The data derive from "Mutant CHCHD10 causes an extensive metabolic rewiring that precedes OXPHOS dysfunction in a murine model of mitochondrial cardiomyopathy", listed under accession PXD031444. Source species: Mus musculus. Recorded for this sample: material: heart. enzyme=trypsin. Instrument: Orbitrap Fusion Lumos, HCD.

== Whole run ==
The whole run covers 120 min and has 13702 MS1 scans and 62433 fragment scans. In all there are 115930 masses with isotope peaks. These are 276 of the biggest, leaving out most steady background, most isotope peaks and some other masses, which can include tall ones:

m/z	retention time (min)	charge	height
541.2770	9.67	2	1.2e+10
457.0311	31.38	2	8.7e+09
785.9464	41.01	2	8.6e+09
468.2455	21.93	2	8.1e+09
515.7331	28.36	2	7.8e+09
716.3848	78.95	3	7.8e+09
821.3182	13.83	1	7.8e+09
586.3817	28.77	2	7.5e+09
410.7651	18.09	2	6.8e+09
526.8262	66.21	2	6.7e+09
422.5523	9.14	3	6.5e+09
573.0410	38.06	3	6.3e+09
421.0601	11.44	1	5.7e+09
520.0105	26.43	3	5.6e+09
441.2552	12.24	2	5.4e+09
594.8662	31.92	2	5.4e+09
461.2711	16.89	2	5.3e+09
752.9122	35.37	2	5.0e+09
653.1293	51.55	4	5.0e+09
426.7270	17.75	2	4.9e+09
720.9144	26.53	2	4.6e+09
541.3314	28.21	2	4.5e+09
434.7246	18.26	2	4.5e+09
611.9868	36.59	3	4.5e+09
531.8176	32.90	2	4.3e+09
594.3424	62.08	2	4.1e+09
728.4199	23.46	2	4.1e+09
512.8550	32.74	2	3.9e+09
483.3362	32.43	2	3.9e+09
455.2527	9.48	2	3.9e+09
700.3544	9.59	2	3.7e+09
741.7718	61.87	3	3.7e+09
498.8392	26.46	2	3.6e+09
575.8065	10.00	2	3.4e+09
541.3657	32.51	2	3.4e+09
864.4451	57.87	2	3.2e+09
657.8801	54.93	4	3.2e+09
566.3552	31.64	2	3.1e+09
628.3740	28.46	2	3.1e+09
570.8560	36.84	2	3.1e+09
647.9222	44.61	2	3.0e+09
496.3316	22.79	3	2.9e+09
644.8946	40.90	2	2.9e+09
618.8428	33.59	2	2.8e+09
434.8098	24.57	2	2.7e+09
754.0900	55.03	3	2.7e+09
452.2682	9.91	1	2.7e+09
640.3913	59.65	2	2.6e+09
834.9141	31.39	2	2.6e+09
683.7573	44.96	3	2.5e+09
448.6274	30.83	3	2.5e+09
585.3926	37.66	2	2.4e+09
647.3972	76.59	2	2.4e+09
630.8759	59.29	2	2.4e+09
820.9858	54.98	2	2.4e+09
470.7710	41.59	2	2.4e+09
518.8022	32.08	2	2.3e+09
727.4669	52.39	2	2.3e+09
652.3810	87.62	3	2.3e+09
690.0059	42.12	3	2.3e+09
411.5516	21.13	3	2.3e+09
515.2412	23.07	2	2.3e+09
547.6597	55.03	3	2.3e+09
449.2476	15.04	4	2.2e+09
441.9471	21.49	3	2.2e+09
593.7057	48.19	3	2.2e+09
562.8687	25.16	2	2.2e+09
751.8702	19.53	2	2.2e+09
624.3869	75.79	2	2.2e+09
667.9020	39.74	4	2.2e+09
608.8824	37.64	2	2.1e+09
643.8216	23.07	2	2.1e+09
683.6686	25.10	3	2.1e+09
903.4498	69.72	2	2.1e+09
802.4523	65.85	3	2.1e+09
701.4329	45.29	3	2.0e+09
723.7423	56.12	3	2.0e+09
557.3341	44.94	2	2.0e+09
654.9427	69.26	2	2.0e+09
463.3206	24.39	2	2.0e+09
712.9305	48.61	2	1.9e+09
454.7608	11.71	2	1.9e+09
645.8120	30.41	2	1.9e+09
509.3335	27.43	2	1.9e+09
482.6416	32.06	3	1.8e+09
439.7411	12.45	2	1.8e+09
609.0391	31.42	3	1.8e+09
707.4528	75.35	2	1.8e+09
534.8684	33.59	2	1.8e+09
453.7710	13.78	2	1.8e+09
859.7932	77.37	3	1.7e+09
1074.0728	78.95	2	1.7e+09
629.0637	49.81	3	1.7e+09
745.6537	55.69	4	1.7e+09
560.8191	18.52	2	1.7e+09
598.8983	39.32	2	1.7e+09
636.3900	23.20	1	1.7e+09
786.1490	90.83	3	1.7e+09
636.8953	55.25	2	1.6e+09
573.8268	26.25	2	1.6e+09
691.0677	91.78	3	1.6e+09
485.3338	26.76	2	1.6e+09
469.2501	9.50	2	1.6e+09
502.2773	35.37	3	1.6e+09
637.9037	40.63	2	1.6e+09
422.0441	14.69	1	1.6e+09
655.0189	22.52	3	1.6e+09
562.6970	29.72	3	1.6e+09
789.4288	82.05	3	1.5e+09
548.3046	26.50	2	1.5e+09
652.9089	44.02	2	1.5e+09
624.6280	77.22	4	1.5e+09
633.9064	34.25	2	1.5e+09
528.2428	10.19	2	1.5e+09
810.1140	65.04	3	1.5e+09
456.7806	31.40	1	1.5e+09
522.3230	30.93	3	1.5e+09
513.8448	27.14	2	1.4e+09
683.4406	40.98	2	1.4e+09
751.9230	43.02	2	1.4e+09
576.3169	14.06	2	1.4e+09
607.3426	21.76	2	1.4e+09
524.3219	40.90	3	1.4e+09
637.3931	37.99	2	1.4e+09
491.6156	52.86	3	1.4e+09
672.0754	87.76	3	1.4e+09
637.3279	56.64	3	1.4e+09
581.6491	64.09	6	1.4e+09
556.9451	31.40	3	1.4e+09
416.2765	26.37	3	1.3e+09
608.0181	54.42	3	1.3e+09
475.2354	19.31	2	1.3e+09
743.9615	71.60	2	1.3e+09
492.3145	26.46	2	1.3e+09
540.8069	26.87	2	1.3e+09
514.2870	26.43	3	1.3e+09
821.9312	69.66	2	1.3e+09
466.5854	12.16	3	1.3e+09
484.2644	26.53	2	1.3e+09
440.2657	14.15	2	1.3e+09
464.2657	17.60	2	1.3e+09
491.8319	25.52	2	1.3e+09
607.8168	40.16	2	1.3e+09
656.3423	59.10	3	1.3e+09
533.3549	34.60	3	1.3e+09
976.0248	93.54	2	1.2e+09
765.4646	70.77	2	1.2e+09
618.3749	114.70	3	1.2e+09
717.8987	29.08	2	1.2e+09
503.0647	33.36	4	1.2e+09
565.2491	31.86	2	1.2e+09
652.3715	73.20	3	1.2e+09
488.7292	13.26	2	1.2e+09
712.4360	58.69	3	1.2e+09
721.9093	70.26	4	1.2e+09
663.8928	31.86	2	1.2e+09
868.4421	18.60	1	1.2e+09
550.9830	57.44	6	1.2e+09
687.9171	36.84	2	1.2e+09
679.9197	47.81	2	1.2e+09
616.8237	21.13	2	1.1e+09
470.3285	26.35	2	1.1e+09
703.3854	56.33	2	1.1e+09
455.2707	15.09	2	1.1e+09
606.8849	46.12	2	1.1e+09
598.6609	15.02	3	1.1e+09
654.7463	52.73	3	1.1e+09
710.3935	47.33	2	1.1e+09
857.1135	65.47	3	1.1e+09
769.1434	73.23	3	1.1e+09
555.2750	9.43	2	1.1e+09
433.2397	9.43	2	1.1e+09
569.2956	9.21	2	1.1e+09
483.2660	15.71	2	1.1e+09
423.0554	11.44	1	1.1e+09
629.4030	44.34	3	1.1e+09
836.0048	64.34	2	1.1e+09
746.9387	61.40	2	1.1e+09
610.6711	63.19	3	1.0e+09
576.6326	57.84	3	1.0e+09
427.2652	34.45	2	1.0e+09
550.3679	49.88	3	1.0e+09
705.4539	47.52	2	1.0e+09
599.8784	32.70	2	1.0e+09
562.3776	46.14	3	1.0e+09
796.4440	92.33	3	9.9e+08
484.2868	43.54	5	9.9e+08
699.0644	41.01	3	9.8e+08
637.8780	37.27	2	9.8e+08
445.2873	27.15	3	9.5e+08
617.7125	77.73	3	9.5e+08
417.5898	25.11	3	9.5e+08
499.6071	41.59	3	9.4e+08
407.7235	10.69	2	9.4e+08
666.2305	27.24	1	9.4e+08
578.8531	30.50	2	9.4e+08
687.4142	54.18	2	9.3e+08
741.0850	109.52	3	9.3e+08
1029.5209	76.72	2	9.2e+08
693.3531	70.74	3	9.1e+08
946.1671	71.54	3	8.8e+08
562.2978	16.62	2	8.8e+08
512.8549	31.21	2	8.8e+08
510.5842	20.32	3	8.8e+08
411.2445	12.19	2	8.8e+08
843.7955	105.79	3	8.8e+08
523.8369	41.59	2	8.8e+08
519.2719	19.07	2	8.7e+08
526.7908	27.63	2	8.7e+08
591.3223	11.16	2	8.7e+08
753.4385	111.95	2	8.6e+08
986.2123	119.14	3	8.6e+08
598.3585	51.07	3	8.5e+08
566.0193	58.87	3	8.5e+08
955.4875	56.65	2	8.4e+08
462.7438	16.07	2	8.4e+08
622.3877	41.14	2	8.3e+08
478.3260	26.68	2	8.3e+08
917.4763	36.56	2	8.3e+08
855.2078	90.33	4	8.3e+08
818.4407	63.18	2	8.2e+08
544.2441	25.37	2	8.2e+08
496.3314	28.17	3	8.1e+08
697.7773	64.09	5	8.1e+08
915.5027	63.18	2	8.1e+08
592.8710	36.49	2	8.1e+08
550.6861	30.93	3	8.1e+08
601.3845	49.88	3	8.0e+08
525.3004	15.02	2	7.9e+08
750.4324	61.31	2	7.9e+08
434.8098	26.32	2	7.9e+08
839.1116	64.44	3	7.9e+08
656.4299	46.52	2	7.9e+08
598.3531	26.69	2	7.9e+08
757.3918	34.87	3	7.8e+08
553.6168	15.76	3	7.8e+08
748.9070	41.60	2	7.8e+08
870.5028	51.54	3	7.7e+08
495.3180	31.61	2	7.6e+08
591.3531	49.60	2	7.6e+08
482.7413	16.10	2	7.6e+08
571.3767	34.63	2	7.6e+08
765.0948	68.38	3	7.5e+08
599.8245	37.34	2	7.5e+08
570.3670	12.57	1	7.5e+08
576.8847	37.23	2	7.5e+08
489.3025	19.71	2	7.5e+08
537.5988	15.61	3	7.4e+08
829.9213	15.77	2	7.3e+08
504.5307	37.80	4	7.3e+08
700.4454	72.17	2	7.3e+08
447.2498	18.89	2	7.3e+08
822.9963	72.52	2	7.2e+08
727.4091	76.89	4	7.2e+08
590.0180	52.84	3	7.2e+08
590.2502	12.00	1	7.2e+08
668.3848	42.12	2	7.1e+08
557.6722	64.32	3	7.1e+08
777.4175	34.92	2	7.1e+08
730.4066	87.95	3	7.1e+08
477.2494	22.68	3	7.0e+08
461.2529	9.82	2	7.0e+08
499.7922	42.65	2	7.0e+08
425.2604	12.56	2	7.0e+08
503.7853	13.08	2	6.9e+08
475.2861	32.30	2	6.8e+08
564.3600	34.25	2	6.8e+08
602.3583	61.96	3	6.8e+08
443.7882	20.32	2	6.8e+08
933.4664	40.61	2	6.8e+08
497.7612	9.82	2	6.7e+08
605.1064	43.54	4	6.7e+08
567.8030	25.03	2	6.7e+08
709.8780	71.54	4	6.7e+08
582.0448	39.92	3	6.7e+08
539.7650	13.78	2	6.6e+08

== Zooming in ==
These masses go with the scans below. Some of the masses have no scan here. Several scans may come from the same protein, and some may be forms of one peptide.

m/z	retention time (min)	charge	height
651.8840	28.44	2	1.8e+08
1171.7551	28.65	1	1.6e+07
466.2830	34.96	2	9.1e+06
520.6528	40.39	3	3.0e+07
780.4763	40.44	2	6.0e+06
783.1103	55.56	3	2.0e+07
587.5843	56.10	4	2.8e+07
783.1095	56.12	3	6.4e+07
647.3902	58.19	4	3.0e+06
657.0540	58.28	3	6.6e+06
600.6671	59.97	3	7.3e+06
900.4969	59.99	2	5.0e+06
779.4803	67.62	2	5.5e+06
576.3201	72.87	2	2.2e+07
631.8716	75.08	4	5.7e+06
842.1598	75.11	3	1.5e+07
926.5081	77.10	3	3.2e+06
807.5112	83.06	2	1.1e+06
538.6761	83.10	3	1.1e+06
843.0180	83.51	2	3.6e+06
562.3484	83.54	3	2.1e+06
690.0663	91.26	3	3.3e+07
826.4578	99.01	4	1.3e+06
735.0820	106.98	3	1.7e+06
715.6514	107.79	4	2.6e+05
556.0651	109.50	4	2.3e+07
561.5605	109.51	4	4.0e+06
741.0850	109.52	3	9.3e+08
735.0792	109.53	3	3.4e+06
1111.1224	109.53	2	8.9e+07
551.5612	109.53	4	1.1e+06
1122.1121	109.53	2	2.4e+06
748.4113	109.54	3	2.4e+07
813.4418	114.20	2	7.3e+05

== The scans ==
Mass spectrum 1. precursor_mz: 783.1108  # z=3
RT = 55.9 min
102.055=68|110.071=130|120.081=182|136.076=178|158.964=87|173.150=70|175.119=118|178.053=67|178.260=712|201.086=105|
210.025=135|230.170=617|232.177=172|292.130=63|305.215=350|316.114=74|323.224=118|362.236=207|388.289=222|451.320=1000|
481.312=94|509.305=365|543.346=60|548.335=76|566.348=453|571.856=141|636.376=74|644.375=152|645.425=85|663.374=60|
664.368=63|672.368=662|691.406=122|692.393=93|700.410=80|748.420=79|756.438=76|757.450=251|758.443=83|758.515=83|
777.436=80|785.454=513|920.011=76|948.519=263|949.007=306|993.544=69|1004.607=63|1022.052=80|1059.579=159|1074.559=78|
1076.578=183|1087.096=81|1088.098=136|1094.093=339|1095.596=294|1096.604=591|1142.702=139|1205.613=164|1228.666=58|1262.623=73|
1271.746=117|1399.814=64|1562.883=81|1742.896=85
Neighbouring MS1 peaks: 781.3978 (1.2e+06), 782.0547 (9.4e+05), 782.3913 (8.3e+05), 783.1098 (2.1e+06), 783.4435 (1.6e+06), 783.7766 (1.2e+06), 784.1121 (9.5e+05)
Match: (tmtpro)-GFYIYQEGSK(tmtpro)N(deam)K(tmtpro) (confidence 99%)
Annotated peaks: 102.055 immonium E, 120.081 immonium F, 136.076 immonium Y, 292.130 int(YQ), 305.215 tag ion, 362.236 b1, 451.320 y1, 481.312 a2, 509.305 b2, 543.346 y4++, 548.335 y2-H2O, 566.348 y2, 571.856 y5++, 636.376 y6++, 644.375 a3, 672.368 b3, 691.406 y7-H2O++, 692.393 int(GSK(tmtpro)N(deam)), 700.410 y7++, 777.436 prec-NH3+++, 785.454 b4, 920.011 y10++, 948.519 b5, 949.007 b11++, 993.544 y11++, 1076.578 b6, 1142.702 y5, 1205.613 b7, 1271.746 y6, 1399.814 y7, 1562.883 y8

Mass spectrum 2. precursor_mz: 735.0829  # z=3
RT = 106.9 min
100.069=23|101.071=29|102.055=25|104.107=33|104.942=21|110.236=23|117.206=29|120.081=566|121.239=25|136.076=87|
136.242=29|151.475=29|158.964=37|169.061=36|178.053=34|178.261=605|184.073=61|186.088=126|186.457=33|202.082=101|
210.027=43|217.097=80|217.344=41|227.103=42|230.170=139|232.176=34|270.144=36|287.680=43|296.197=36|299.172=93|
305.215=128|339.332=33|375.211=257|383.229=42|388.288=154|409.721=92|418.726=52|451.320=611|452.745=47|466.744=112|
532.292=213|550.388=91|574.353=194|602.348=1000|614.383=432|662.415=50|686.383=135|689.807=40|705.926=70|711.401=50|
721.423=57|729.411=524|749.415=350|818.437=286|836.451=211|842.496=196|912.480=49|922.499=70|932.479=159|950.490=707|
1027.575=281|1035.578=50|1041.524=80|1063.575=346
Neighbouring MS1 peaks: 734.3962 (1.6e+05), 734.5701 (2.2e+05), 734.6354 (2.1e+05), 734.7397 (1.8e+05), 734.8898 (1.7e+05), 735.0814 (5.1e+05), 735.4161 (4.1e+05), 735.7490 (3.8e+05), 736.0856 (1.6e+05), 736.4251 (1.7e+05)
Match: (tmtpro)-D(-h2o)SIFSNLIGQLDYK(tmtpro) (confidence 60%); alternatively (tmtpro)-DS(-h2o)IFSNLIGQLDYK(tmtpro) (confidence 25%)
Localization is not certain.
Annotated peaks (first sequence): 101.071 immonium Q, 120.081 immonium F, 136.076 immonium Y, 184.073 int(SN-H2O), 186.088 int(GQ), 202.082 int(SN), 299.172 int(IGQ), 305.215 tag ion, 451.320 y1, 574.353 a3, 602.348 b3, 614.383 y2, 711.401 y3-H2O, 721.423 a4, 729.411 y3, 749.415 b4, 818.437 b5-H2O, 836.451 b5, 842.496 y4, 922.499 a6, 932.479 b6-H2O, 950.490 b6, 1027.575 y6, 1035.578 a7, 1063.575 b7

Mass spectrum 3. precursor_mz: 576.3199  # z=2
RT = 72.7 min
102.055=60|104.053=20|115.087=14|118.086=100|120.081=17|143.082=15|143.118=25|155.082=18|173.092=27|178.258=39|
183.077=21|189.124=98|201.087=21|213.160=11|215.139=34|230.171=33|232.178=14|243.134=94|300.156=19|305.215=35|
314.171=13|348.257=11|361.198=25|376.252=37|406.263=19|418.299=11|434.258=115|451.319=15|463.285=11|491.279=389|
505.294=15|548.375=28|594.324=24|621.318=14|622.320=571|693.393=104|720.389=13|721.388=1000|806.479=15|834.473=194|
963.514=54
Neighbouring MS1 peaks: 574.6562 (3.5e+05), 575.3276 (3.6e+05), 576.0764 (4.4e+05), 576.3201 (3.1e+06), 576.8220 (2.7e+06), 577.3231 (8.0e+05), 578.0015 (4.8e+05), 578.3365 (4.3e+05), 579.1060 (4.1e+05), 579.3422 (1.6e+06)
Match: (tmtpro)-ADMVIEAV (confidence 99%)
Annotated peaks: 102.055 immonium E, 104.053 immonium M, 118.086 y1, 173.092 int(EA-CO), 183.077 int(EA-H2O), 189.124 y2, 201.087 int(EA), 213.160 int(VI), 215.139 int(IE-CO), 243.134 int(IE), 300.156 y3-H2O, 305.215 tag ion, 314.171 int(IEA), 348.257 a1, 376.252 b1, 463.285 a2, 491.279 b2, 594.324 a3, 622.320 b3, 693.393 a4, 721.388 b4, 806.479 a5, 834.473 b5, 963.514 b6

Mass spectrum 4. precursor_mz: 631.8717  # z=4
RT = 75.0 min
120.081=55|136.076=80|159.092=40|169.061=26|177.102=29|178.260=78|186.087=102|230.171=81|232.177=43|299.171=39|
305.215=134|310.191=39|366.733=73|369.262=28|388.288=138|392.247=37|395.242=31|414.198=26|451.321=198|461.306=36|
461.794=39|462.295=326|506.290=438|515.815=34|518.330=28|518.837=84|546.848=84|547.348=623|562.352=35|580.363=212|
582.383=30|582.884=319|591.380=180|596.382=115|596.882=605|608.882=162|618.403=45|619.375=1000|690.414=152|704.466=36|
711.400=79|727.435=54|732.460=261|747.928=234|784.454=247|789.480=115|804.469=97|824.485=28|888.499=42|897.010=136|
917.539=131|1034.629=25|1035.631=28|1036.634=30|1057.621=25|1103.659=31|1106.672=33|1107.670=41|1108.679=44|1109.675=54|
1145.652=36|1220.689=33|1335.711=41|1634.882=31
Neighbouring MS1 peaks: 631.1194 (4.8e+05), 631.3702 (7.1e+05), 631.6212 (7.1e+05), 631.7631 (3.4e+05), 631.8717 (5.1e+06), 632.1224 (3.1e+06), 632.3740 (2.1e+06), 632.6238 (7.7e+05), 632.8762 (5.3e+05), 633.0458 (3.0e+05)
Match: (tmtpro)-SNLIGQLDYK(tmtpro)GFEK(tmtpro) (confidence 99%)
Annotated peaks: 120.081 immonium F, 136.076 immonium Y, 186.087 int(GQ), 299.171 int(IGQ), 305.215 tag ion, 392.247 b1, 414.198 int(GQLD), 451.321 y1, 506.290 b2, 562.352 y2-H2O, 580.363 y2, 591.380 a3, 608.882 y5++, 619.375 b3, 690.414 y6++, 704.466 a4, 711.400 int(DYK(tmtpro)), 727.435 y3, 732.460 b4, 747.928 y7++, 784.454 y4, 789.480 b5, 804.469 y8++, 824.485 int(LDYK(tmtpro)), 888.499 y10-NH3++, 897.010 y10++, 917.539 b6, 1145.652 b8

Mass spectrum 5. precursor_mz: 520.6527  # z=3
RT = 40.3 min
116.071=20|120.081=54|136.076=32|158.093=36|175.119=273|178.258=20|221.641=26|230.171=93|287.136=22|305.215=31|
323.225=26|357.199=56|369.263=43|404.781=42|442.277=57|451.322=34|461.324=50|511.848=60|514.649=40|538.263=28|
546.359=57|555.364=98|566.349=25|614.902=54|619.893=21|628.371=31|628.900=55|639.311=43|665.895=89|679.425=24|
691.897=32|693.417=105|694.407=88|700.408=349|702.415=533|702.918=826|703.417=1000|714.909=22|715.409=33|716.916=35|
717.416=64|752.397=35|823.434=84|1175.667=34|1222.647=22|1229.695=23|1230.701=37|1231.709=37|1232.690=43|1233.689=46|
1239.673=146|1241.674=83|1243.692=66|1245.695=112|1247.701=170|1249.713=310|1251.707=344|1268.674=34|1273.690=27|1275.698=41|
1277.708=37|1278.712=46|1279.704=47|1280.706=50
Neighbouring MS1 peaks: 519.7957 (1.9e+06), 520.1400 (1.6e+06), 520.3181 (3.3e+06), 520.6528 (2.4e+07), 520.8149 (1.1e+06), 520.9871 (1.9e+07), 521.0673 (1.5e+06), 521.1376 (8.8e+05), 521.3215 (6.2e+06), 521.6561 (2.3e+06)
Match: (tmtpro)-K(tmtpro)ALTSFER (confidence 99%)
Annotated peaks: 120.081 immonium F, 158.093 y1-NH3, 175.119 y1, 287.136 y2-NH3, 305.215 tag ion, 369.263 b1++, 404.781 b2++, 461.324 b3++, 511.848 b4++, 514.649 prec-H2O+++, 538.263 y4, 546.359 b5-H2O++, 555.364 b5++, 619.893 b6-H2O++, 628.900 b6++, 639.311 y5, 693.417 b7++, 752.397 y6, 823.434 y7

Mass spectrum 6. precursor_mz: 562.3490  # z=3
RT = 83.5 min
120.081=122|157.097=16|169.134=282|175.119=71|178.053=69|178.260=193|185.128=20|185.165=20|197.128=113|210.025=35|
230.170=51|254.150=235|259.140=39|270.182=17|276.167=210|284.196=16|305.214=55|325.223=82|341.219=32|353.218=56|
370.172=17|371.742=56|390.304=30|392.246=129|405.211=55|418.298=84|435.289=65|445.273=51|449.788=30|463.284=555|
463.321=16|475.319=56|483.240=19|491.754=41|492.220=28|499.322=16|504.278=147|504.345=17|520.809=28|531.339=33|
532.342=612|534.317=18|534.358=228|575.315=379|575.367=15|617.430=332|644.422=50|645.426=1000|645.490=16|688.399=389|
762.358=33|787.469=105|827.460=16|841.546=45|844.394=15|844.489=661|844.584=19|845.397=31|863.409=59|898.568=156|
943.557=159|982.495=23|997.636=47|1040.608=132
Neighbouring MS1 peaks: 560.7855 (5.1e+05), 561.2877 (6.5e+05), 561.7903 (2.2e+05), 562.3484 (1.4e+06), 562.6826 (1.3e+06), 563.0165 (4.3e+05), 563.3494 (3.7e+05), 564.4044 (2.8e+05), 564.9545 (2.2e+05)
Match: (tmtpro)-LGGIPVGVIAVETR (confidence 99%)
Annotated peaks: 157.097 int(VG), 169.134 int(PV-CO), 175.119 y1, 185.128 int(IA), 197.128 int(PV), 254.150 int(PVG), 259.140 y2-NH3, 270.182 int(GVI), 276.167 y2, 284.196 int(VIA), 305.214 tag ion, 341.219 int(GVIA), 353.218 int(PVGV), 390.304 a1, 405.211 y3, 418.298 b1, 475.319 b2, 504.278 y4, 504.345 a3, 520.809 y10++, 532.342 b3, 575.315 y5, 617.430 a4, 645.426 b4, 688.399 y6, 787.469 y7, 827.460 y8-NH3, 841.546 b6, 844.489 y8, 898.568 b7, 943.557 y9, 997.636 b8, 1040.608 y10

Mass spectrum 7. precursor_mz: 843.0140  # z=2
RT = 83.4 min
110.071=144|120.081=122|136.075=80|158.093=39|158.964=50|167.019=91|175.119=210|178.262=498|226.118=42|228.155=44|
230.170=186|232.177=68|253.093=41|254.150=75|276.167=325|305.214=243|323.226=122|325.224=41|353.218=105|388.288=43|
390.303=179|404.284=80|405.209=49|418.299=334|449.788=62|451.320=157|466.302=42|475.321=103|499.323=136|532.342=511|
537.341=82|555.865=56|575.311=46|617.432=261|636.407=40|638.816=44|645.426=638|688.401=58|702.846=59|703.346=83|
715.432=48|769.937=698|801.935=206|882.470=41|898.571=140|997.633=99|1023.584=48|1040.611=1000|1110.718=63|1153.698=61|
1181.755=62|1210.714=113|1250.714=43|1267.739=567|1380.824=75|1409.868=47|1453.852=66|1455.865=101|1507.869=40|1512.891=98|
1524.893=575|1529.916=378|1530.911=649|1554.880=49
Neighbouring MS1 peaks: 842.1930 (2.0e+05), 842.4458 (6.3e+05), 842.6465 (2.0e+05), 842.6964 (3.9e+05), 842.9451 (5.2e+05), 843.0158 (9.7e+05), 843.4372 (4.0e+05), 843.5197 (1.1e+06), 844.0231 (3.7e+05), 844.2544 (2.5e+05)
The same neutral mass as scan 6, in a different charge state and at about the same time. The peaks in common include scan 6's b7, b8, y1, y2, y3, y5, y6 and y10.
Match: (tmtpro)-LGGIPVGVIAVETR (confidence 90%)
Annotated peaks: 158.093 y1-NH3, 175.119 y1, 254.150 int(PVG), 276.167 y2, 305.214 tag ion, 353.218 int(PVGV), 390.303 a1, 405.209 y3, 418.299 b1, 466.302 int(PVGVI), 475.321 b2, 532.342 b3, 537.341 int(PVGVIA), 575.311 y5, 617.432 a4, 645.426 b4, 688.401 y6, 898.571 b7, 997.633 b8, 1023.584 y10-NH3, 1040.611 y10, 1110.718 b9, 1153.698 y11, 1181.755 b10, 1210.714 y12, 1250.714 y13-NH3, 1267.739 y13, 1409.868 b12

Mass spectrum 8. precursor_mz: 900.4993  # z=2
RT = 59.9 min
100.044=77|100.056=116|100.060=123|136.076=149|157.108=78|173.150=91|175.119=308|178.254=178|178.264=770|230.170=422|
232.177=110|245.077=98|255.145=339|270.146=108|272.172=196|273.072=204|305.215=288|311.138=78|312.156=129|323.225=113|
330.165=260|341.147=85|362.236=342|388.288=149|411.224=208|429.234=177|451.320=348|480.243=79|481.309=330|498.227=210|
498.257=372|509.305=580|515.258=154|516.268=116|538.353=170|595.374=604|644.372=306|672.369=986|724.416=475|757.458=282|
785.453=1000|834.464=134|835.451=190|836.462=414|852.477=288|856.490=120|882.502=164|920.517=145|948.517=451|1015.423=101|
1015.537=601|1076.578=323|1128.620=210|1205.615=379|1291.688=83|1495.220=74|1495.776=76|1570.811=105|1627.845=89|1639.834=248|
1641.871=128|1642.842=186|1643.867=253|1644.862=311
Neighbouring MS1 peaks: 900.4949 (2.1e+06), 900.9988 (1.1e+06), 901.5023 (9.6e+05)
Against scan 1, the neutral mass is about 547.33 Da lighter. Recurring here: scan 1's b1, b2, b3, b4, b5, b6, b7 and y1. Shifted by that mass: scan 1's y5 to 595.374 (y3 here), y6 to 724.416 (y4 here), y7 to 852.477 (y5 here), y8 to 1015.537 (y6 here).
Match: (tmtpro)-GFYIYQEGSK(tmtpro) (confidence 99%)
Annotated peaks: 136.076 immonium Y, 305.215 tag ion, 311.138 int(FY), 362.236 b1, 451.320 y1, 481.309 a2, 509.305 b2, 538.353 y2, 595.374 y3, 644.372 a3, 672.369 b3, 724.416 y4, 757.458 a4, 785.453 b4, 834.464 y5-H2O, 835.451 y5-NH3, 852.477 y5, 920.517 a5, 948.517 b5, 1015.537 y6, 1076.578 b6, 1128.620 y7, 1205.615 b7, 1291.688 y8

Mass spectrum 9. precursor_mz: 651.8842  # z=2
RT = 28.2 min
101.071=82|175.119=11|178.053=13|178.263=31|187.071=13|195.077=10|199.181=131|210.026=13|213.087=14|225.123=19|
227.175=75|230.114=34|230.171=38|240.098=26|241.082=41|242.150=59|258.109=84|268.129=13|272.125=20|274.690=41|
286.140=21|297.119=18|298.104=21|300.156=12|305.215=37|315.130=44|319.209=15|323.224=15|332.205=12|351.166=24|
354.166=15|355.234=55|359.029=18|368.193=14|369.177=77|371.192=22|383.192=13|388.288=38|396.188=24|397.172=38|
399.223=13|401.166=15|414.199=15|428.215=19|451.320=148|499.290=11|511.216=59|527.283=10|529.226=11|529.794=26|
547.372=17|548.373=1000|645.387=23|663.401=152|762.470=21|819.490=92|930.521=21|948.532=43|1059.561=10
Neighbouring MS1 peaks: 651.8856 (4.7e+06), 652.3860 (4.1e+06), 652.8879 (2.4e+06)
Match: ILQEGVDPK(tmtpro) (confidence 99%)
Annotated peaks: 101.071 immonium Q, 187.071 int(EG), 199.181 a2, 213.087 int(DP), 227.175 b2, 230.114 int(QE-CO), 240.098 int(QE-H2O), 242.150 int(LQ), 258.109 int(QE), 268.129 int(EGV-H2O), 272.125 int(GVD), 286.140 int(EGV), 297.119 int(QEG-H2O), 305.215 tag ion, 315.130 int(QEG), 355.234 b3, 369.177 int(GVDP), 371.192 int(LQE), 401.166 int(EGVD), 414.199 int(QEGV), 428.215 int(LQEG), 451.320 y1, 529.794 y7-H2O++, 548.373 y2, 645.387 y3-H2O, 663.401 y3, 762.470 y4, 819.490 y5, 930.521 y6-H2O, 948.532 y6, 1059.561 y7-NH3

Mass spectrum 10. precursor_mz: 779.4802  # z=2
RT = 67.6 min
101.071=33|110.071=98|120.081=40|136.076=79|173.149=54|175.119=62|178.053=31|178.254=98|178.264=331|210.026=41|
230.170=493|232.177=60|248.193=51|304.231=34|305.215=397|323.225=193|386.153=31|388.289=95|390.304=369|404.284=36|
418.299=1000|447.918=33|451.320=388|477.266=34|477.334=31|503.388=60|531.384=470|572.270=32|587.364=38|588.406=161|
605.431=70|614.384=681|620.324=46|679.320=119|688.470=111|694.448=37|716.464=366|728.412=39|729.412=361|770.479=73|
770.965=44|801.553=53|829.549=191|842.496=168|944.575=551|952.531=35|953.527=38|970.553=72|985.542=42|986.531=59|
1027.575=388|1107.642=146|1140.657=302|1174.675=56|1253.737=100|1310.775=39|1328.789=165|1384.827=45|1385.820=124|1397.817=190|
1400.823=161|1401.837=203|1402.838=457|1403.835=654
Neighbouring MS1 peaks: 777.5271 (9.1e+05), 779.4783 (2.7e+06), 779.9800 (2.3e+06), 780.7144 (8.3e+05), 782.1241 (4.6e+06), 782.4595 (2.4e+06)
Match: (tmtpro)-LIGQLDYK(tmtpro) (confidence 99%)
Annotated peaks: 101.071 immonium Q, 136.076 immonium Y, 305.215 tag ion, 390.304 a1, 418.299 b1, 451.320 y1, 477.266 y5-NH3++, 503.388 a2, 531.384 b2, 588.406 b3, 614.384 y2, 688.470 a4, 716.464 b4, 729.412 y3, 770.479 prec-H2O++, 770.965 prec-NH3++, 801.553 a5, 829.549 b5, 842.496 y4, 944.575 b6, 953.527 y5-NH3, 970.553 y5, 1027.575 y6, 1107.642 b7, 1140.657 y7

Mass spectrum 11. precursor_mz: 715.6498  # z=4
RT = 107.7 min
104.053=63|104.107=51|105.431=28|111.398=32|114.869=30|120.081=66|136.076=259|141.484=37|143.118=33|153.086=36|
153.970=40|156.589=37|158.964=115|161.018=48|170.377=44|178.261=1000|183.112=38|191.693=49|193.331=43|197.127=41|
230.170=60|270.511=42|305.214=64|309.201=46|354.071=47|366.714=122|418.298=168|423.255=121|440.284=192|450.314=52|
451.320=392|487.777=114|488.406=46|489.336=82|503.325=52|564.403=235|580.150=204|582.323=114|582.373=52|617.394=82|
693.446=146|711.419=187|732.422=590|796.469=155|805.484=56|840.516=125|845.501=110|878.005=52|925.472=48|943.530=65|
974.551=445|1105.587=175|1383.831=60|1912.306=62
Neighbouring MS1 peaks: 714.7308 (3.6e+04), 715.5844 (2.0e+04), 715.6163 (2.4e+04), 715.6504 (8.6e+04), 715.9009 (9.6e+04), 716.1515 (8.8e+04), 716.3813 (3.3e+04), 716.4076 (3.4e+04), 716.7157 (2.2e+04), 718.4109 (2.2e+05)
Match: unknown

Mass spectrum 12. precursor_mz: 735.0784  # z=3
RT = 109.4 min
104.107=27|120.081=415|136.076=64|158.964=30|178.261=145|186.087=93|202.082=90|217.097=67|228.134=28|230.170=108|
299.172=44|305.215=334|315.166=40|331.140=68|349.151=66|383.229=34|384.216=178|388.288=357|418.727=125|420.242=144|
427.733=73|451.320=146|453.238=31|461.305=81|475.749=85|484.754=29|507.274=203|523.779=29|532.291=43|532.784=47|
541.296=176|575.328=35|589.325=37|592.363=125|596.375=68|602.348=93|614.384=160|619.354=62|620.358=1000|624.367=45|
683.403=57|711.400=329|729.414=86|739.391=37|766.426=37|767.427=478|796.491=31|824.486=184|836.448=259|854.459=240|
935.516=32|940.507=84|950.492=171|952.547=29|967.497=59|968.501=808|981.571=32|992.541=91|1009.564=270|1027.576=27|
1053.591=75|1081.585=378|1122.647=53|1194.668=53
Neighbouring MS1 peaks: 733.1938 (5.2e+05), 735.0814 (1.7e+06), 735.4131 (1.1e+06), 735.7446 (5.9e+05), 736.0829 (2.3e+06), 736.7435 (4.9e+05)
Match: (tmtpro)-DSIFSNLIGQLD(-h2o)YK(tmtpro) (confidence 90%)
Annotated peaks: 120.081 immonium F, 136.076 immonium Y, 186.087 int(GQ), 202.082 int(SN), 228.134 int(NL), 299.172 int(IGQ), 305.215 tag ion, 315.166 int(SNL), 331.140 int(FSN-H2O), 349.151 int(FSN), 420.242 b1, 451.320 y1, 507.274 b2, 592.363 a3, 596.375 y2-H2O, 602.348 b3-H2O, 614.384 y2, 620.358 b3, 711.400 y3, 767.427 b4, 824.486 y4, 836.448 b5-H2O, 854.459 b5, 935.516 y5-NH3, 940.507 a6, 950.492 b6-H2O, 952.547 y5, 968.501 b6, 992.541 y6-NH3, 1009.564 y6, 1053.591 a7, 1081.585 b7, 1122.647 y7, 1194.668 b8

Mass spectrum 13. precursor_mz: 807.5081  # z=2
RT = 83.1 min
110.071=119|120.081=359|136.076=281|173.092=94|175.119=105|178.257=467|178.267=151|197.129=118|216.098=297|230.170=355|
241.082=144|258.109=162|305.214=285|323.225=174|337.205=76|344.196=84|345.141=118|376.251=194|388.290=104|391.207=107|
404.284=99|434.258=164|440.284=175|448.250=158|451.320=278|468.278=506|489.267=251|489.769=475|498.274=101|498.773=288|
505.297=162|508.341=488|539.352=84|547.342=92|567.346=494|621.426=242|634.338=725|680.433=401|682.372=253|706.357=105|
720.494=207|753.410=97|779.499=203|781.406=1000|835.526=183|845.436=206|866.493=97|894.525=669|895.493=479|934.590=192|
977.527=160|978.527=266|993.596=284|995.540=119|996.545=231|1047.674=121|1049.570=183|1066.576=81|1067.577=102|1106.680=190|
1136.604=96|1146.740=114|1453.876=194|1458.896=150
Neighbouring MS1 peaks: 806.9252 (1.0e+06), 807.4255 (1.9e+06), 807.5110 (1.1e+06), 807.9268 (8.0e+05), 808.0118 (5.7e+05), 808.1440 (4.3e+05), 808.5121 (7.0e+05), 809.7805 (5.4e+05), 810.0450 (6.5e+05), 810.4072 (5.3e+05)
Match: (tmtpro)-YVIVDVIGK(tmtpro) (confidence 99%)
Annotated peaks: 136.076 immonium Y, 305.214 tag ion, 440.284 a1, 451.320 y1, 468.278 b1, 508.341 y2, 539.352 a2, 567.346 b2, 621.426 y3, 680.433 b3, 720.494 y4, 779.499 b4, 835.526 y5, 894.525 b5, 934.590 y6, 993.596 b6, 1047.674 y7, 1106.680 b7, 1146.740 y8
Further peaks fit a co-eluting peptide: (tmtpro)-AEEFLTASQEAL, 2+, precursor 806.92. Ions: 505.297 b2, 634.338 b3, 781.406 b4, 995.540 b6, 1066.576 b7

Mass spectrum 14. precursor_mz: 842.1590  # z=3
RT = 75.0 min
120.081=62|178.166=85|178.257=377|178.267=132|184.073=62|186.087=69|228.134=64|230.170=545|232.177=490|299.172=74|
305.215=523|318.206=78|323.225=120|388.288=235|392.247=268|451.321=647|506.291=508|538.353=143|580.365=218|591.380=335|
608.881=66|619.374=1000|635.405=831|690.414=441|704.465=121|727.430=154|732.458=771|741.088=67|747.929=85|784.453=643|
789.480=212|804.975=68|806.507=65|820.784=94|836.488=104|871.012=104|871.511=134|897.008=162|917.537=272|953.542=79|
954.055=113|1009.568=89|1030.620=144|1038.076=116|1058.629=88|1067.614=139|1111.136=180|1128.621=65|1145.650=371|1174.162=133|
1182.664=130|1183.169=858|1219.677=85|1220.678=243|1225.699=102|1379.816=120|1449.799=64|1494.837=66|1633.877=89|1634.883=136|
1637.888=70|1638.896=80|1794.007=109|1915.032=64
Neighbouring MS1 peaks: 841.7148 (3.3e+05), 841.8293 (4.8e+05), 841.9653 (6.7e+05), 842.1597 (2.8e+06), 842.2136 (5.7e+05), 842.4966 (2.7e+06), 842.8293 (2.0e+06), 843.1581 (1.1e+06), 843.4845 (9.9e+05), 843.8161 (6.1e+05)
The same neutral mass as scan 4, at another charge and at about the same time. Shared peaks include scan 4's y1, y2, y3, y4, y5++, y6++, y7++ and y10++.
Match: (tmtpro)-SNLIGQLDYK(tmtpro)GFEK(tmtpro) (confidence 99%)
Annotated peaks: 120.081 immonium F, 186.087 int(GQ), 228.134 int(NL), 299.172 int(IGQ), 305.215 tag ion, 392.247 b1, 451.321 y1, 506.291 b2, 580.365 y2, 591.380 a3, 608.881 y5++, 619.374 b3, 690.414 y6++, 704.465 a4, 727.430 y3, 732.458 b4, 747.929 y7++, 784.453 y4, 789.480 b5, 836.488 prec-NH3+++, 871.012 b10++, 871.511 b10++ 13C, 897.008 y10++, 917.537 b6, 953.542 y11++, 1030.620 b7, 1128.621 b8-NH3, 1145.650 b8, 1379.816 y6, 1494.837 y7

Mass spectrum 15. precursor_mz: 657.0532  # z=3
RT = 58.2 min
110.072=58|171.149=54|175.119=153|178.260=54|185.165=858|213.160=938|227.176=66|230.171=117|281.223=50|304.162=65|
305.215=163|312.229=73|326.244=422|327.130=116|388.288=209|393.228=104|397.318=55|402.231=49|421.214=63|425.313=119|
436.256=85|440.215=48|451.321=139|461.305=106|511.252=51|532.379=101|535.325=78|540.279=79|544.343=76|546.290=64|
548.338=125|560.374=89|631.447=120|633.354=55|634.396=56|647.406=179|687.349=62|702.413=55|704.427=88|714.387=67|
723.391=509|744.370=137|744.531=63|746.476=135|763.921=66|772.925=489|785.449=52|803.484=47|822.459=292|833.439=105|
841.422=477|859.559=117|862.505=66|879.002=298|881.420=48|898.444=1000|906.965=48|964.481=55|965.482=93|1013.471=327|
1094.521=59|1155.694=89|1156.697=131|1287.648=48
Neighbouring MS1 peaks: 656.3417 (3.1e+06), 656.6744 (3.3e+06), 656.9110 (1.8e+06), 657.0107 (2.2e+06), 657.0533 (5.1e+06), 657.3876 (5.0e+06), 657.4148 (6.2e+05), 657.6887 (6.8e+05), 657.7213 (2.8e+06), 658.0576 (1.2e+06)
Match: VIIVVK(tmtpro)DGPGFYTTR (confidence 99%)
Annotated peaks: 175.119 y1, 185.165 a2, 213.160 b2, 227.176 int(II), 305.215 tag ion, 312.229 int(IVV), 326.244 b3, 327.130 int(DGPG), 397.318 a4, 421.214 y7++, 425.313 b4, 532.379 int(VK(tmtpro)), 540.279 y4, 548.338 int(K(tmtpro)D), 631.447 int(VVK(tmtpro)), 647.406 int(VK(tmtpro)D), 687.349 y5, 702.413 int(K(tmtpro)DGP), 704.427 int(VK(tmtpro)DG), 714.387 y10-H2O++, 723.391 y10++, 744.370 y6, 744.531 int(IVVK(tmtpro)), 746.476 int(VVK(tmtpro)D), 763.921 y11-H2O++, 772.925 y11++, 822.459 y12++, 841.422 y7, 879.002 y13++, 881.420 y8-NH3, 898.444 y8, 1013.471 y9

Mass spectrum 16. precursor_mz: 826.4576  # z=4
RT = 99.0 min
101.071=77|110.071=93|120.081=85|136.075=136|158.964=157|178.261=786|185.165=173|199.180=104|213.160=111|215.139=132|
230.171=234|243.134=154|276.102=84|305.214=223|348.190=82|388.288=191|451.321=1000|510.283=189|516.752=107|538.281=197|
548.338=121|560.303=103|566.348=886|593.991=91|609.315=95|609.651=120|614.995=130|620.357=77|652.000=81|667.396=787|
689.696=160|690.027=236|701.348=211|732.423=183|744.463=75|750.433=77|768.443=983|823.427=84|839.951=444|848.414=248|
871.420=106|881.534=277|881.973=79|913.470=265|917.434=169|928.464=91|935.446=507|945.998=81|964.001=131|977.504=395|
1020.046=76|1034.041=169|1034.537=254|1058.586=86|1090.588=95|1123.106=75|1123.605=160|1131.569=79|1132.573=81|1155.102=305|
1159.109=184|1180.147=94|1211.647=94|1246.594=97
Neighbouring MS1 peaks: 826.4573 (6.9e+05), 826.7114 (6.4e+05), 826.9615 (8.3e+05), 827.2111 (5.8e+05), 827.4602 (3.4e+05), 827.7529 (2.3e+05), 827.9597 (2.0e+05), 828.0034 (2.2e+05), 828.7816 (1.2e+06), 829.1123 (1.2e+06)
Match: VIGMHYFSPVDK(tmtpro)M(ox)QLLEIITTDK(tmtpro) (confidence 99%)
Annotated peaks: 101.071 immonium Q, 110.071 immonium H, 120.081 immonium F, 136.075 immonium Y, 185.165 a2, 213.160 b2, 215.139 int(IT), 243.134 int(LE), 276.102 int(M(ox)Q), 305.214 tag ion, 451.321 y1, 510.283 a5, 516.752 b9++, 538.281 b5, 548.338 y2-H2O, 560.303 b12+++, 566.348 y2, 609.315 b13+++, 609.651 b13+++ 13C, 652.000 b14+++, 667.396 y3, 689.696 b15+++, 690.027 b15+++ 13C, 701.348 b6, 744.463 int(PVDK(tmtpro)), 750.433 y4-H2O, 768.443 y4, 823.427 int(DK(tmtpro)M(ox)Q), 839.951 b12++, 848.414 b7, 881.534 y5, 913.470 b13++, 917.434 b8-H2O, 935.446 b8, 977.504 b14++, 1034.041 b15++, 1034.537 b15++ 13C, 1090.588 b16++, 1131.569 b10, 1132.573 b10 13C, 1155.102 b17++, 1211.647 b18++, 1246.594 b11

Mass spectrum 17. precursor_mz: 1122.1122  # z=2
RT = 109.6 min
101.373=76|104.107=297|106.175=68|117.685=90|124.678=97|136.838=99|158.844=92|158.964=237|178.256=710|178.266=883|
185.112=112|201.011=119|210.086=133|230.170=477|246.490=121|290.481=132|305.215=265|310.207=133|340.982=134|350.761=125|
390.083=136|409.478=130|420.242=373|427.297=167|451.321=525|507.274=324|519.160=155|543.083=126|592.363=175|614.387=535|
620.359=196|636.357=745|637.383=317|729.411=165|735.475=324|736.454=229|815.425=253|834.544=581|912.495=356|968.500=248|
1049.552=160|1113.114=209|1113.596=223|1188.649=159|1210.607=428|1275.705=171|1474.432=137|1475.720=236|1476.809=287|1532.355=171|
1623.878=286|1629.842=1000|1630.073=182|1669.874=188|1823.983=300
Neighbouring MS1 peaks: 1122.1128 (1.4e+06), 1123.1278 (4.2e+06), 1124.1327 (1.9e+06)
Against scan 12, this peptide measures about 40.00 Da heavier. Shared peaks include scan 12's b1, b2, b3, b6, y1 and y2. Shifted by that mass: scan 12's y6 to 1049.552.
Match: (tmtpro)-DSIFSNLIGQLDYK(tmtpro) with a sodium ion in place of a proton (+21.982 Da); the site is not settled (confidence 90%)
Annotated peaks: 305.215 tag ion, 420.242 b1, 451.321 y1, 507.274 b2, 592.363 a3, 614.387 y2, 620.359 b3, 912.495 y13++, 968.500 b6, 1049.552 y6, 1113.114 prec-H2O++, 1113.596 prec-NH3++, 1476.809 y10, 1623.878 y11, 1629.842 b12, 1823.983 y13

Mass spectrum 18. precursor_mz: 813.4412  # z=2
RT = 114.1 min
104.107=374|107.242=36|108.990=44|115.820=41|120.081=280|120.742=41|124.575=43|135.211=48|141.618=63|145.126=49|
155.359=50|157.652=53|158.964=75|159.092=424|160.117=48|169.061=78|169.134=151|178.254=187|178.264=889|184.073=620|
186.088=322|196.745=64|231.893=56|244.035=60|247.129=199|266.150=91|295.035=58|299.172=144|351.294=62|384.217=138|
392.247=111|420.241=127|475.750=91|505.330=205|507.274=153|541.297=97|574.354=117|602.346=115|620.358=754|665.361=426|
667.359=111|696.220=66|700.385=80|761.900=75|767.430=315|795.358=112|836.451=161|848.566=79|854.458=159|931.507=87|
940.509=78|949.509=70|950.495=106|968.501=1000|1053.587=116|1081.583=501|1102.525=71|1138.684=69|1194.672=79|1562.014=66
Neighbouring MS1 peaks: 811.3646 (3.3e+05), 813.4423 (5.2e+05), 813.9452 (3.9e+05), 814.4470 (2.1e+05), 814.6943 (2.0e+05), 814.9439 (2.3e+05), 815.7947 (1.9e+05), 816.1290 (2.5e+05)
Relative to scan 12, the neutral mass is about 577.35 Da lighter. Shared peaks include scan 12's b1, b2, b3, b4, b5, b6, b7 and b8.
Match: (tmtpro)-DSIFSNLIGQLD (confidence 99%)
Annotated peaks: 120.081 immonium F, 247.129 y2, 299.172 int(IGQ), 392.247 a1, 420.241 b1, 507.274 b2, 602.346 b3-H2O, 620.358 b3, 767.430 b4, 836.451 b5-H2O, 854.458 b5, 940.509 a6, 950.495 b6-H2O, 968.501 b6, 1053.587 a7, 1081.583 b7, 1194.672 b8

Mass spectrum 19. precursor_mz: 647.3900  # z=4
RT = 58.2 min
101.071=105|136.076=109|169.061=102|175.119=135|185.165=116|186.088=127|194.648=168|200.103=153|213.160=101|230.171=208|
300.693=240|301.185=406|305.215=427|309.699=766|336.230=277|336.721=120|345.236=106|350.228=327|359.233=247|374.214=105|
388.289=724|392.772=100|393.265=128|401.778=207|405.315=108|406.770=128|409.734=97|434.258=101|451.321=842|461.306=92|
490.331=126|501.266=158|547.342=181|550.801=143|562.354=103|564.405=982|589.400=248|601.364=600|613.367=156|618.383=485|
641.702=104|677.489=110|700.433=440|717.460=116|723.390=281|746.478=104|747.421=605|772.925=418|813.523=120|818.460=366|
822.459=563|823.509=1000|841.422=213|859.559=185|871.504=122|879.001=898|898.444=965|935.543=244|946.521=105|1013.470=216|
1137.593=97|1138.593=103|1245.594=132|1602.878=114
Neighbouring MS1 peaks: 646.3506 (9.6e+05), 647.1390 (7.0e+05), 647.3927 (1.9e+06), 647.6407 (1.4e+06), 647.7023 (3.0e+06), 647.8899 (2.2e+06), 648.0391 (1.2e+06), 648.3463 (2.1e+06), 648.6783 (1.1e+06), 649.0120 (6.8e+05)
Compared with scan 15, the neutral mass is about 617.39 Da heavier. Shared peaks include scan 15's y1, y7, y8, y9, y10++, y11++, y12++ and y13++.
Match: QGK(tmtpro)VIIVVK(tmtpro)DGPGFYTTR (confidence 99%)
Annotated peaks: 101.071 a1, 136.076 immonium Y, 169.061 b2-NH3, 175.119 y1, 185.165 int(VI-CO), 186.088 b2, 213.160 int(VI), 300.693 b3-H2O++, 301.185 b3-NH3++, 305.215 tag ion, 309.699 b3++, 350.228 b4-H2O++, 359.233 b4++, 406.770 b5-H2O++, 490.331 int(GK(tmtpro)), 589.400 int(GK(tmtpro)V), 601.364 b3-NH3, 700.433 b4-NH3, 717.460 b4, 723.390 y10++, 746.478 int(VVK(tmtpro)D), 772.925 y11++, 813.523 b5-NH3, 822.459 y12++, 841.422 y7, 879.001 y13++, 898.444 y8, 935.543 y14++, 1013.470 y9

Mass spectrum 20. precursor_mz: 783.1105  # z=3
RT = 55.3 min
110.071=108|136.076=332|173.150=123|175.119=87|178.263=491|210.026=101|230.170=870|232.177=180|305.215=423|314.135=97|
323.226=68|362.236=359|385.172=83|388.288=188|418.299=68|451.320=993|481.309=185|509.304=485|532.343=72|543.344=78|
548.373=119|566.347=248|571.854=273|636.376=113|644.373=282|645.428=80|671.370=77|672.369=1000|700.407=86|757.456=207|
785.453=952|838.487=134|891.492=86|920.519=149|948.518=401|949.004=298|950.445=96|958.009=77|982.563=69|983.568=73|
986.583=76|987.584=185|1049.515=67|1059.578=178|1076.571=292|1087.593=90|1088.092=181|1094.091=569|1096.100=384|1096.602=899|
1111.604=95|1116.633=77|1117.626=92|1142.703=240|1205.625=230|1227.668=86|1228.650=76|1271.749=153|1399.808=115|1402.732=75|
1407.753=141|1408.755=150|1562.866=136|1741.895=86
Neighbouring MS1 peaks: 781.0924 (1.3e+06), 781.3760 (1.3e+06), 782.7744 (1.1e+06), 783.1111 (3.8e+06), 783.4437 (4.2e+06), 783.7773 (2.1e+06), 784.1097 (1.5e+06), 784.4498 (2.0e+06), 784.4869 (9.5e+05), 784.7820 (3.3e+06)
Same precursor as scan 1. The peaks in common include scan 1's y4++, y5, y5++, y6, y6++, y7, y7++ and y8.
Match: (tmtpro)-GFYIYQEGSK(tmtpro)N(deam)K(tmtpro) (confidence 99%)
Annotated peaks: 136.076 immonium Y, 305.215 tag ion, 362.236 b1, 451.320 y1, 481.309 a2, 509.304 b2, 543.344 y4++, 566.347 y2, 571.854 y5++, 636.376 y6++, 644.373 a3, 672.369 b3, 700.407 y7++, 757.456 a4, 785.453 b4, 838.487 y9++, 891.492 b10++, 920.519 a5, 948.518 b5, 949.004 b11++, 1076.571 b6, 1142.703 y5, 1205.625 b7, 1271.749 y6, 1399.808 y7, 1562.866 y8

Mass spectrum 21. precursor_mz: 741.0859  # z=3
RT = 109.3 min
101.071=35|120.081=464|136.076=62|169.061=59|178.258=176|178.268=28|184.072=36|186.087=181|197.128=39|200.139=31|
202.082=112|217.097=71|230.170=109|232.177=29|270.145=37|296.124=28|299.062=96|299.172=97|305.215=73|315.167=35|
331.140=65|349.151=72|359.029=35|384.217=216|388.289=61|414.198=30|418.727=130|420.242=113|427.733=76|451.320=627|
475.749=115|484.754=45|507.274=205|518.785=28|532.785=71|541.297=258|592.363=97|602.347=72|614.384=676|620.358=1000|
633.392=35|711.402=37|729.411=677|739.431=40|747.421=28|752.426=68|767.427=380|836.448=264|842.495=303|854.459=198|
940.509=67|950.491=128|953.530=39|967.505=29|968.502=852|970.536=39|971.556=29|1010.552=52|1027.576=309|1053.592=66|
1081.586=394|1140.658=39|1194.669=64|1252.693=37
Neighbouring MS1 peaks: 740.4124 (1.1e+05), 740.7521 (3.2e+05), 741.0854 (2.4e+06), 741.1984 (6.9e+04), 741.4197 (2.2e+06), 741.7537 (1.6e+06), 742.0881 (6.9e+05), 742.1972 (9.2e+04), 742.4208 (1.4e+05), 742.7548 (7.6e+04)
Relative to scan 12, the neutral mass is about 18.02 Da heavier. Recurring here: that scan's b3, b4, b5, b6, b7, b8, y1 and y2. Moved by the same mass: that scan's y3 to 729.411, y4 to 842.495, y6 to 1027.576, y7 to 1140.658.
Match: (tmtpro)-DSIFSNLIGQLDYK(tmtpro) (confidence 99%)
Annotated peaks: 101.071 immonium Q, 120.081 immonium F, 136.076 immonium Y, 184.072 int(SN-H2O), 186.087 int(GQ), 202.082 int(SN), 299.172 int(IGQ), 305.215 tag ion, 315.167 int(SNL), 331.140 int(FSN-H2O), 349.151 int(FSN), 414.198 int(GQLD), 420.242 b1, 451.320 y1, 507.274 b2, 592.363 a3, 602.347 b3-H2O, 614.384 y2, 620.358 b3, 711.402 y3-H2O, 729.411 y3, 739.431 a4, 767.427 b4, 836.448 b5-H2O, 842.495 y4, 854.459 b5, 940.509 a6, 950.491 b6-H2O, 953.530 y5-NH3, 968.502 b6, 1010.552 y6-NH3, 1027.576 y6, 1053.592 a7, 1081.586 b7, 1140.658 y7, 1194.669 b8

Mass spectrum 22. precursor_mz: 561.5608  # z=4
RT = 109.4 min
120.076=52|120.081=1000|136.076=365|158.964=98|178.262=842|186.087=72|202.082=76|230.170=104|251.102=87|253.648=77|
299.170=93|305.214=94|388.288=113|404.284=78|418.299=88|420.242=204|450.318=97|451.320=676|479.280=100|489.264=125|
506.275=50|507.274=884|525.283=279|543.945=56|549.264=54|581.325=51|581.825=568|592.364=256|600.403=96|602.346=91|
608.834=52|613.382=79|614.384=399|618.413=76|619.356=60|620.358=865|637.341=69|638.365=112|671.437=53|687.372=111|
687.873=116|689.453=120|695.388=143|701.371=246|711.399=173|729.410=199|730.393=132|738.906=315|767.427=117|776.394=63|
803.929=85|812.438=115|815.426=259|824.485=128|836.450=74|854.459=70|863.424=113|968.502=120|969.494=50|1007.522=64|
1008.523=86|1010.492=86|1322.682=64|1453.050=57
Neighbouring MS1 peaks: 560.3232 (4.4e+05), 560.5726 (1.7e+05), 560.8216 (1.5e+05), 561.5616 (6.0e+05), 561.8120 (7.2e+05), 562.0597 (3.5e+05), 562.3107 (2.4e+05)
The same neutral mass as scan 17, in a different charge state and at about the same time. The peaks in common include scan 17's b1, b2, b3, b6, y1 and y2.
Match: (tmtpro)-DSIFSNLIGQLDYK(tmtpro) with a sodium ion in place of a proton (+21.982 Da) (unlocalised) (confidence 90%)
Annotated peaks: 120.081 immonium F, 136.076 immonium Y, 186.087 int(GQ), 202.082 int(SN), 251.102 int(LD(na)), 299.170 int(IGQ), 305.214 tag ion, 420.242 b1, 451.320 y1, 479.280 a2, 489.264 b2-H2O, 507.274 b2, 525.283 y6++, 581.825 y7++, 592.364 a3, 602.346 b3-H2O, 614.384 y2, 620.358 b3, 638.365 y8++, 695.388 y9++, 730.393 y10-NH3++, 738.906 y10++, 767.427 b4, 803.929 y11-NH3++, 812.438 y11++, 836.450 b5-H2O, 854.459 b5, 968.502 b6

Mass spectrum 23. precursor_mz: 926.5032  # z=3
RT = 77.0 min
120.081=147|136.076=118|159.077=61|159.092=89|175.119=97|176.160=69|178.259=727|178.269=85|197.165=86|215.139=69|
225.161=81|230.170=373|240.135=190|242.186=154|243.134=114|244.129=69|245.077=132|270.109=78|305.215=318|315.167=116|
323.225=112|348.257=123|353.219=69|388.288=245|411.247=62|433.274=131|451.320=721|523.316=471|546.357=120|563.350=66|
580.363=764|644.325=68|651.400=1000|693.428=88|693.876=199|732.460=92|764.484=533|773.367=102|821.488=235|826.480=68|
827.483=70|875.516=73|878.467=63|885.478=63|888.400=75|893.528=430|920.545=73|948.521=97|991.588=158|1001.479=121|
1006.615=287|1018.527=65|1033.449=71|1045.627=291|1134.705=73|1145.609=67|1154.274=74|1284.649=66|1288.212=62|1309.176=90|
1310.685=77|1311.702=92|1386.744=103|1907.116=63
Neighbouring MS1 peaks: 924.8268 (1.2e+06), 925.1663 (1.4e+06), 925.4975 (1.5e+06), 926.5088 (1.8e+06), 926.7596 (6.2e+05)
Match: (tmtpro)-QIFQVAWVDPEDPHK(tmtpro)GFR (confidence 99%)
Annotated peaks: 120.081 immonium F, 159.092 immonium W, 175.119 y1, 305.215 tag ion, 433.274 b1, 523.316 y6++, 546.357 b2, 693.428 b3, 693.876 y9++, 821.488 b4, 920.545 b5, 991.588 b6, 1045.627 y6, 1386.744 y9

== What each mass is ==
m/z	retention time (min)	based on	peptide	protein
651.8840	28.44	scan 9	ILQEGVDPK(tmtpro)	Hadha
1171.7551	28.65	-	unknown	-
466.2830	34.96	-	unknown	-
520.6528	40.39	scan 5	(tmtpro)-K(tmtpro)ALTSFER	Hadha
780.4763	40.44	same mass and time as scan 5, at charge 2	(tmtpro)-K(tmtpro)ALTSFER	Hadha
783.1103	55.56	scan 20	(tmtpro)-GFYIYQEGSK(tmtpro)N(deam)K(tmtpro)	Hadha
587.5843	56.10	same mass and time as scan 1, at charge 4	(tmtpro)-GFYIYQEGSK(tmtpro)N(deam)K(tmtpro)	Hadha
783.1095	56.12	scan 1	(tmtpro)-GFYIYQEGSK(tmtpro)N(deam)K(tmtpro)	Hadha
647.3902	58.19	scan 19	QGK(tmtpro)VIIVVK(tmtpro)DGPGFYTTR	Hadha
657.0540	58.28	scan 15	VIIVVK(tmtpro)DGPGFYTTR	Hadha
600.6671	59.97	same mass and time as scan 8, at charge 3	(tmtpro)-GFYIYQEGSK(tmtpro)	Hadha
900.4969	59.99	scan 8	(tmtpro)-GFYIYQEGSK(tmtpro)	Hadha
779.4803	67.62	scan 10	(tmtpro)-LIGQLDYK(tmtpro)	Hadha
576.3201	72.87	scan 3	(tmtpro)-ADMVIEAV	Hadha
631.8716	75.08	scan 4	(tmtpro)-SNLIGQLDYK(tmtpro)GFEK(tmtpro)	Hadha
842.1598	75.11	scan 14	(tmtpro)-SNLIGQLDYK(tmtpro)GFEK(tmtpro)	Hadha
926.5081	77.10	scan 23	(tmtpro)-QIFQVAWVDPEDPHK(tmtpro)GFR	Acacb
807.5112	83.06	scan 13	(tmtpro)-YVIVDVIGK(tmtpro)	Acacb
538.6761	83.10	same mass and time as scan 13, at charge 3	(tmtpro)-YVIVDVIGK(tmtpro)	Acacb
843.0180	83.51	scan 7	(tmtpro)-LGGIPVGVIAVETR	Acacb
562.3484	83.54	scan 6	(tmtpro)-LGGIPVGVIAVETR	Acacb
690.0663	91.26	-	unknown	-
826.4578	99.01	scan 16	VIGMHYFSPVDK(tmtpro)M(ox)QLLEIITTDK(tmtpro)	Hadha
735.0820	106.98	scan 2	(tmtpro)-D(-h2o)SIFSNLIGQLDYK(tmtpro) (site uncertain)	Hadha
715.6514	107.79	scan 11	unknown	-
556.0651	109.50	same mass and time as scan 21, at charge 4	(tmtpro)-DSIFSNLIGQLDYK(tmtpro)	Hadha
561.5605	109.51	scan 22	(tmtpro)-DSIFSNLIGQLDYK(tmtpro) plus a sodium ion in place of a proton (+21.982 Da), site not determined	Hadha
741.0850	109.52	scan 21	(tmtpro)-DSIFSNLIGQLDYK(tmtpro)	Hadha
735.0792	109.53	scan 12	(tmtpro)-DSIFSNLIGQLD(-h2o)YK(tmtpro)	Hadha
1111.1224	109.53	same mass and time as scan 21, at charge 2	(tmtpro)-DSIFSNLIGQLDYK(tmtpro)	Hadha
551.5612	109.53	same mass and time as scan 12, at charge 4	(tmtpro)-DSIFSNLIGQLD(-h2o)YK(tmtpro)	Hadha
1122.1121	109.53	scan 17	(tmtpro)-DSIFSNLIGQLDYK(tmtpro) with a sodium ion in place of a proton (+21.982 Da); the site is not settled	Hadha
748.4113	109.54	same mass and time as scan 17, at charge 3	(tmtpro)-DSIFSNLIGQLDYK(tmtpro) with a sodium ion in place of a proton (+21.982 Da); the site is not settled	Hadha
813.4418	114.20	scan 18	(tmtpro)-DSIFSNLIGQLD	Hadha

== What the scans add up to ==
- Scans 1, 2, 3, 4, 5, 8, 9, 10, 12, 14, 15, 16, 17, 18, 19, 20, 21 and 22: 12 peptides of Trifunctional enzyme subunit alpha, mitochondrial (Hadha, Q8BMS1). These scans cover residues 415-448, 494-516, 532-549, 561-569 and 635-646 of its 763 residues.
- Scans 6, 7, 13 and 23: 3 peptides of Acetyl-CoA carboxylase 2 (Acacb, E9Q4Z2). These scans cover residues 1833-1850, 1881-1889 and 2079-2092 of its 2448 residues.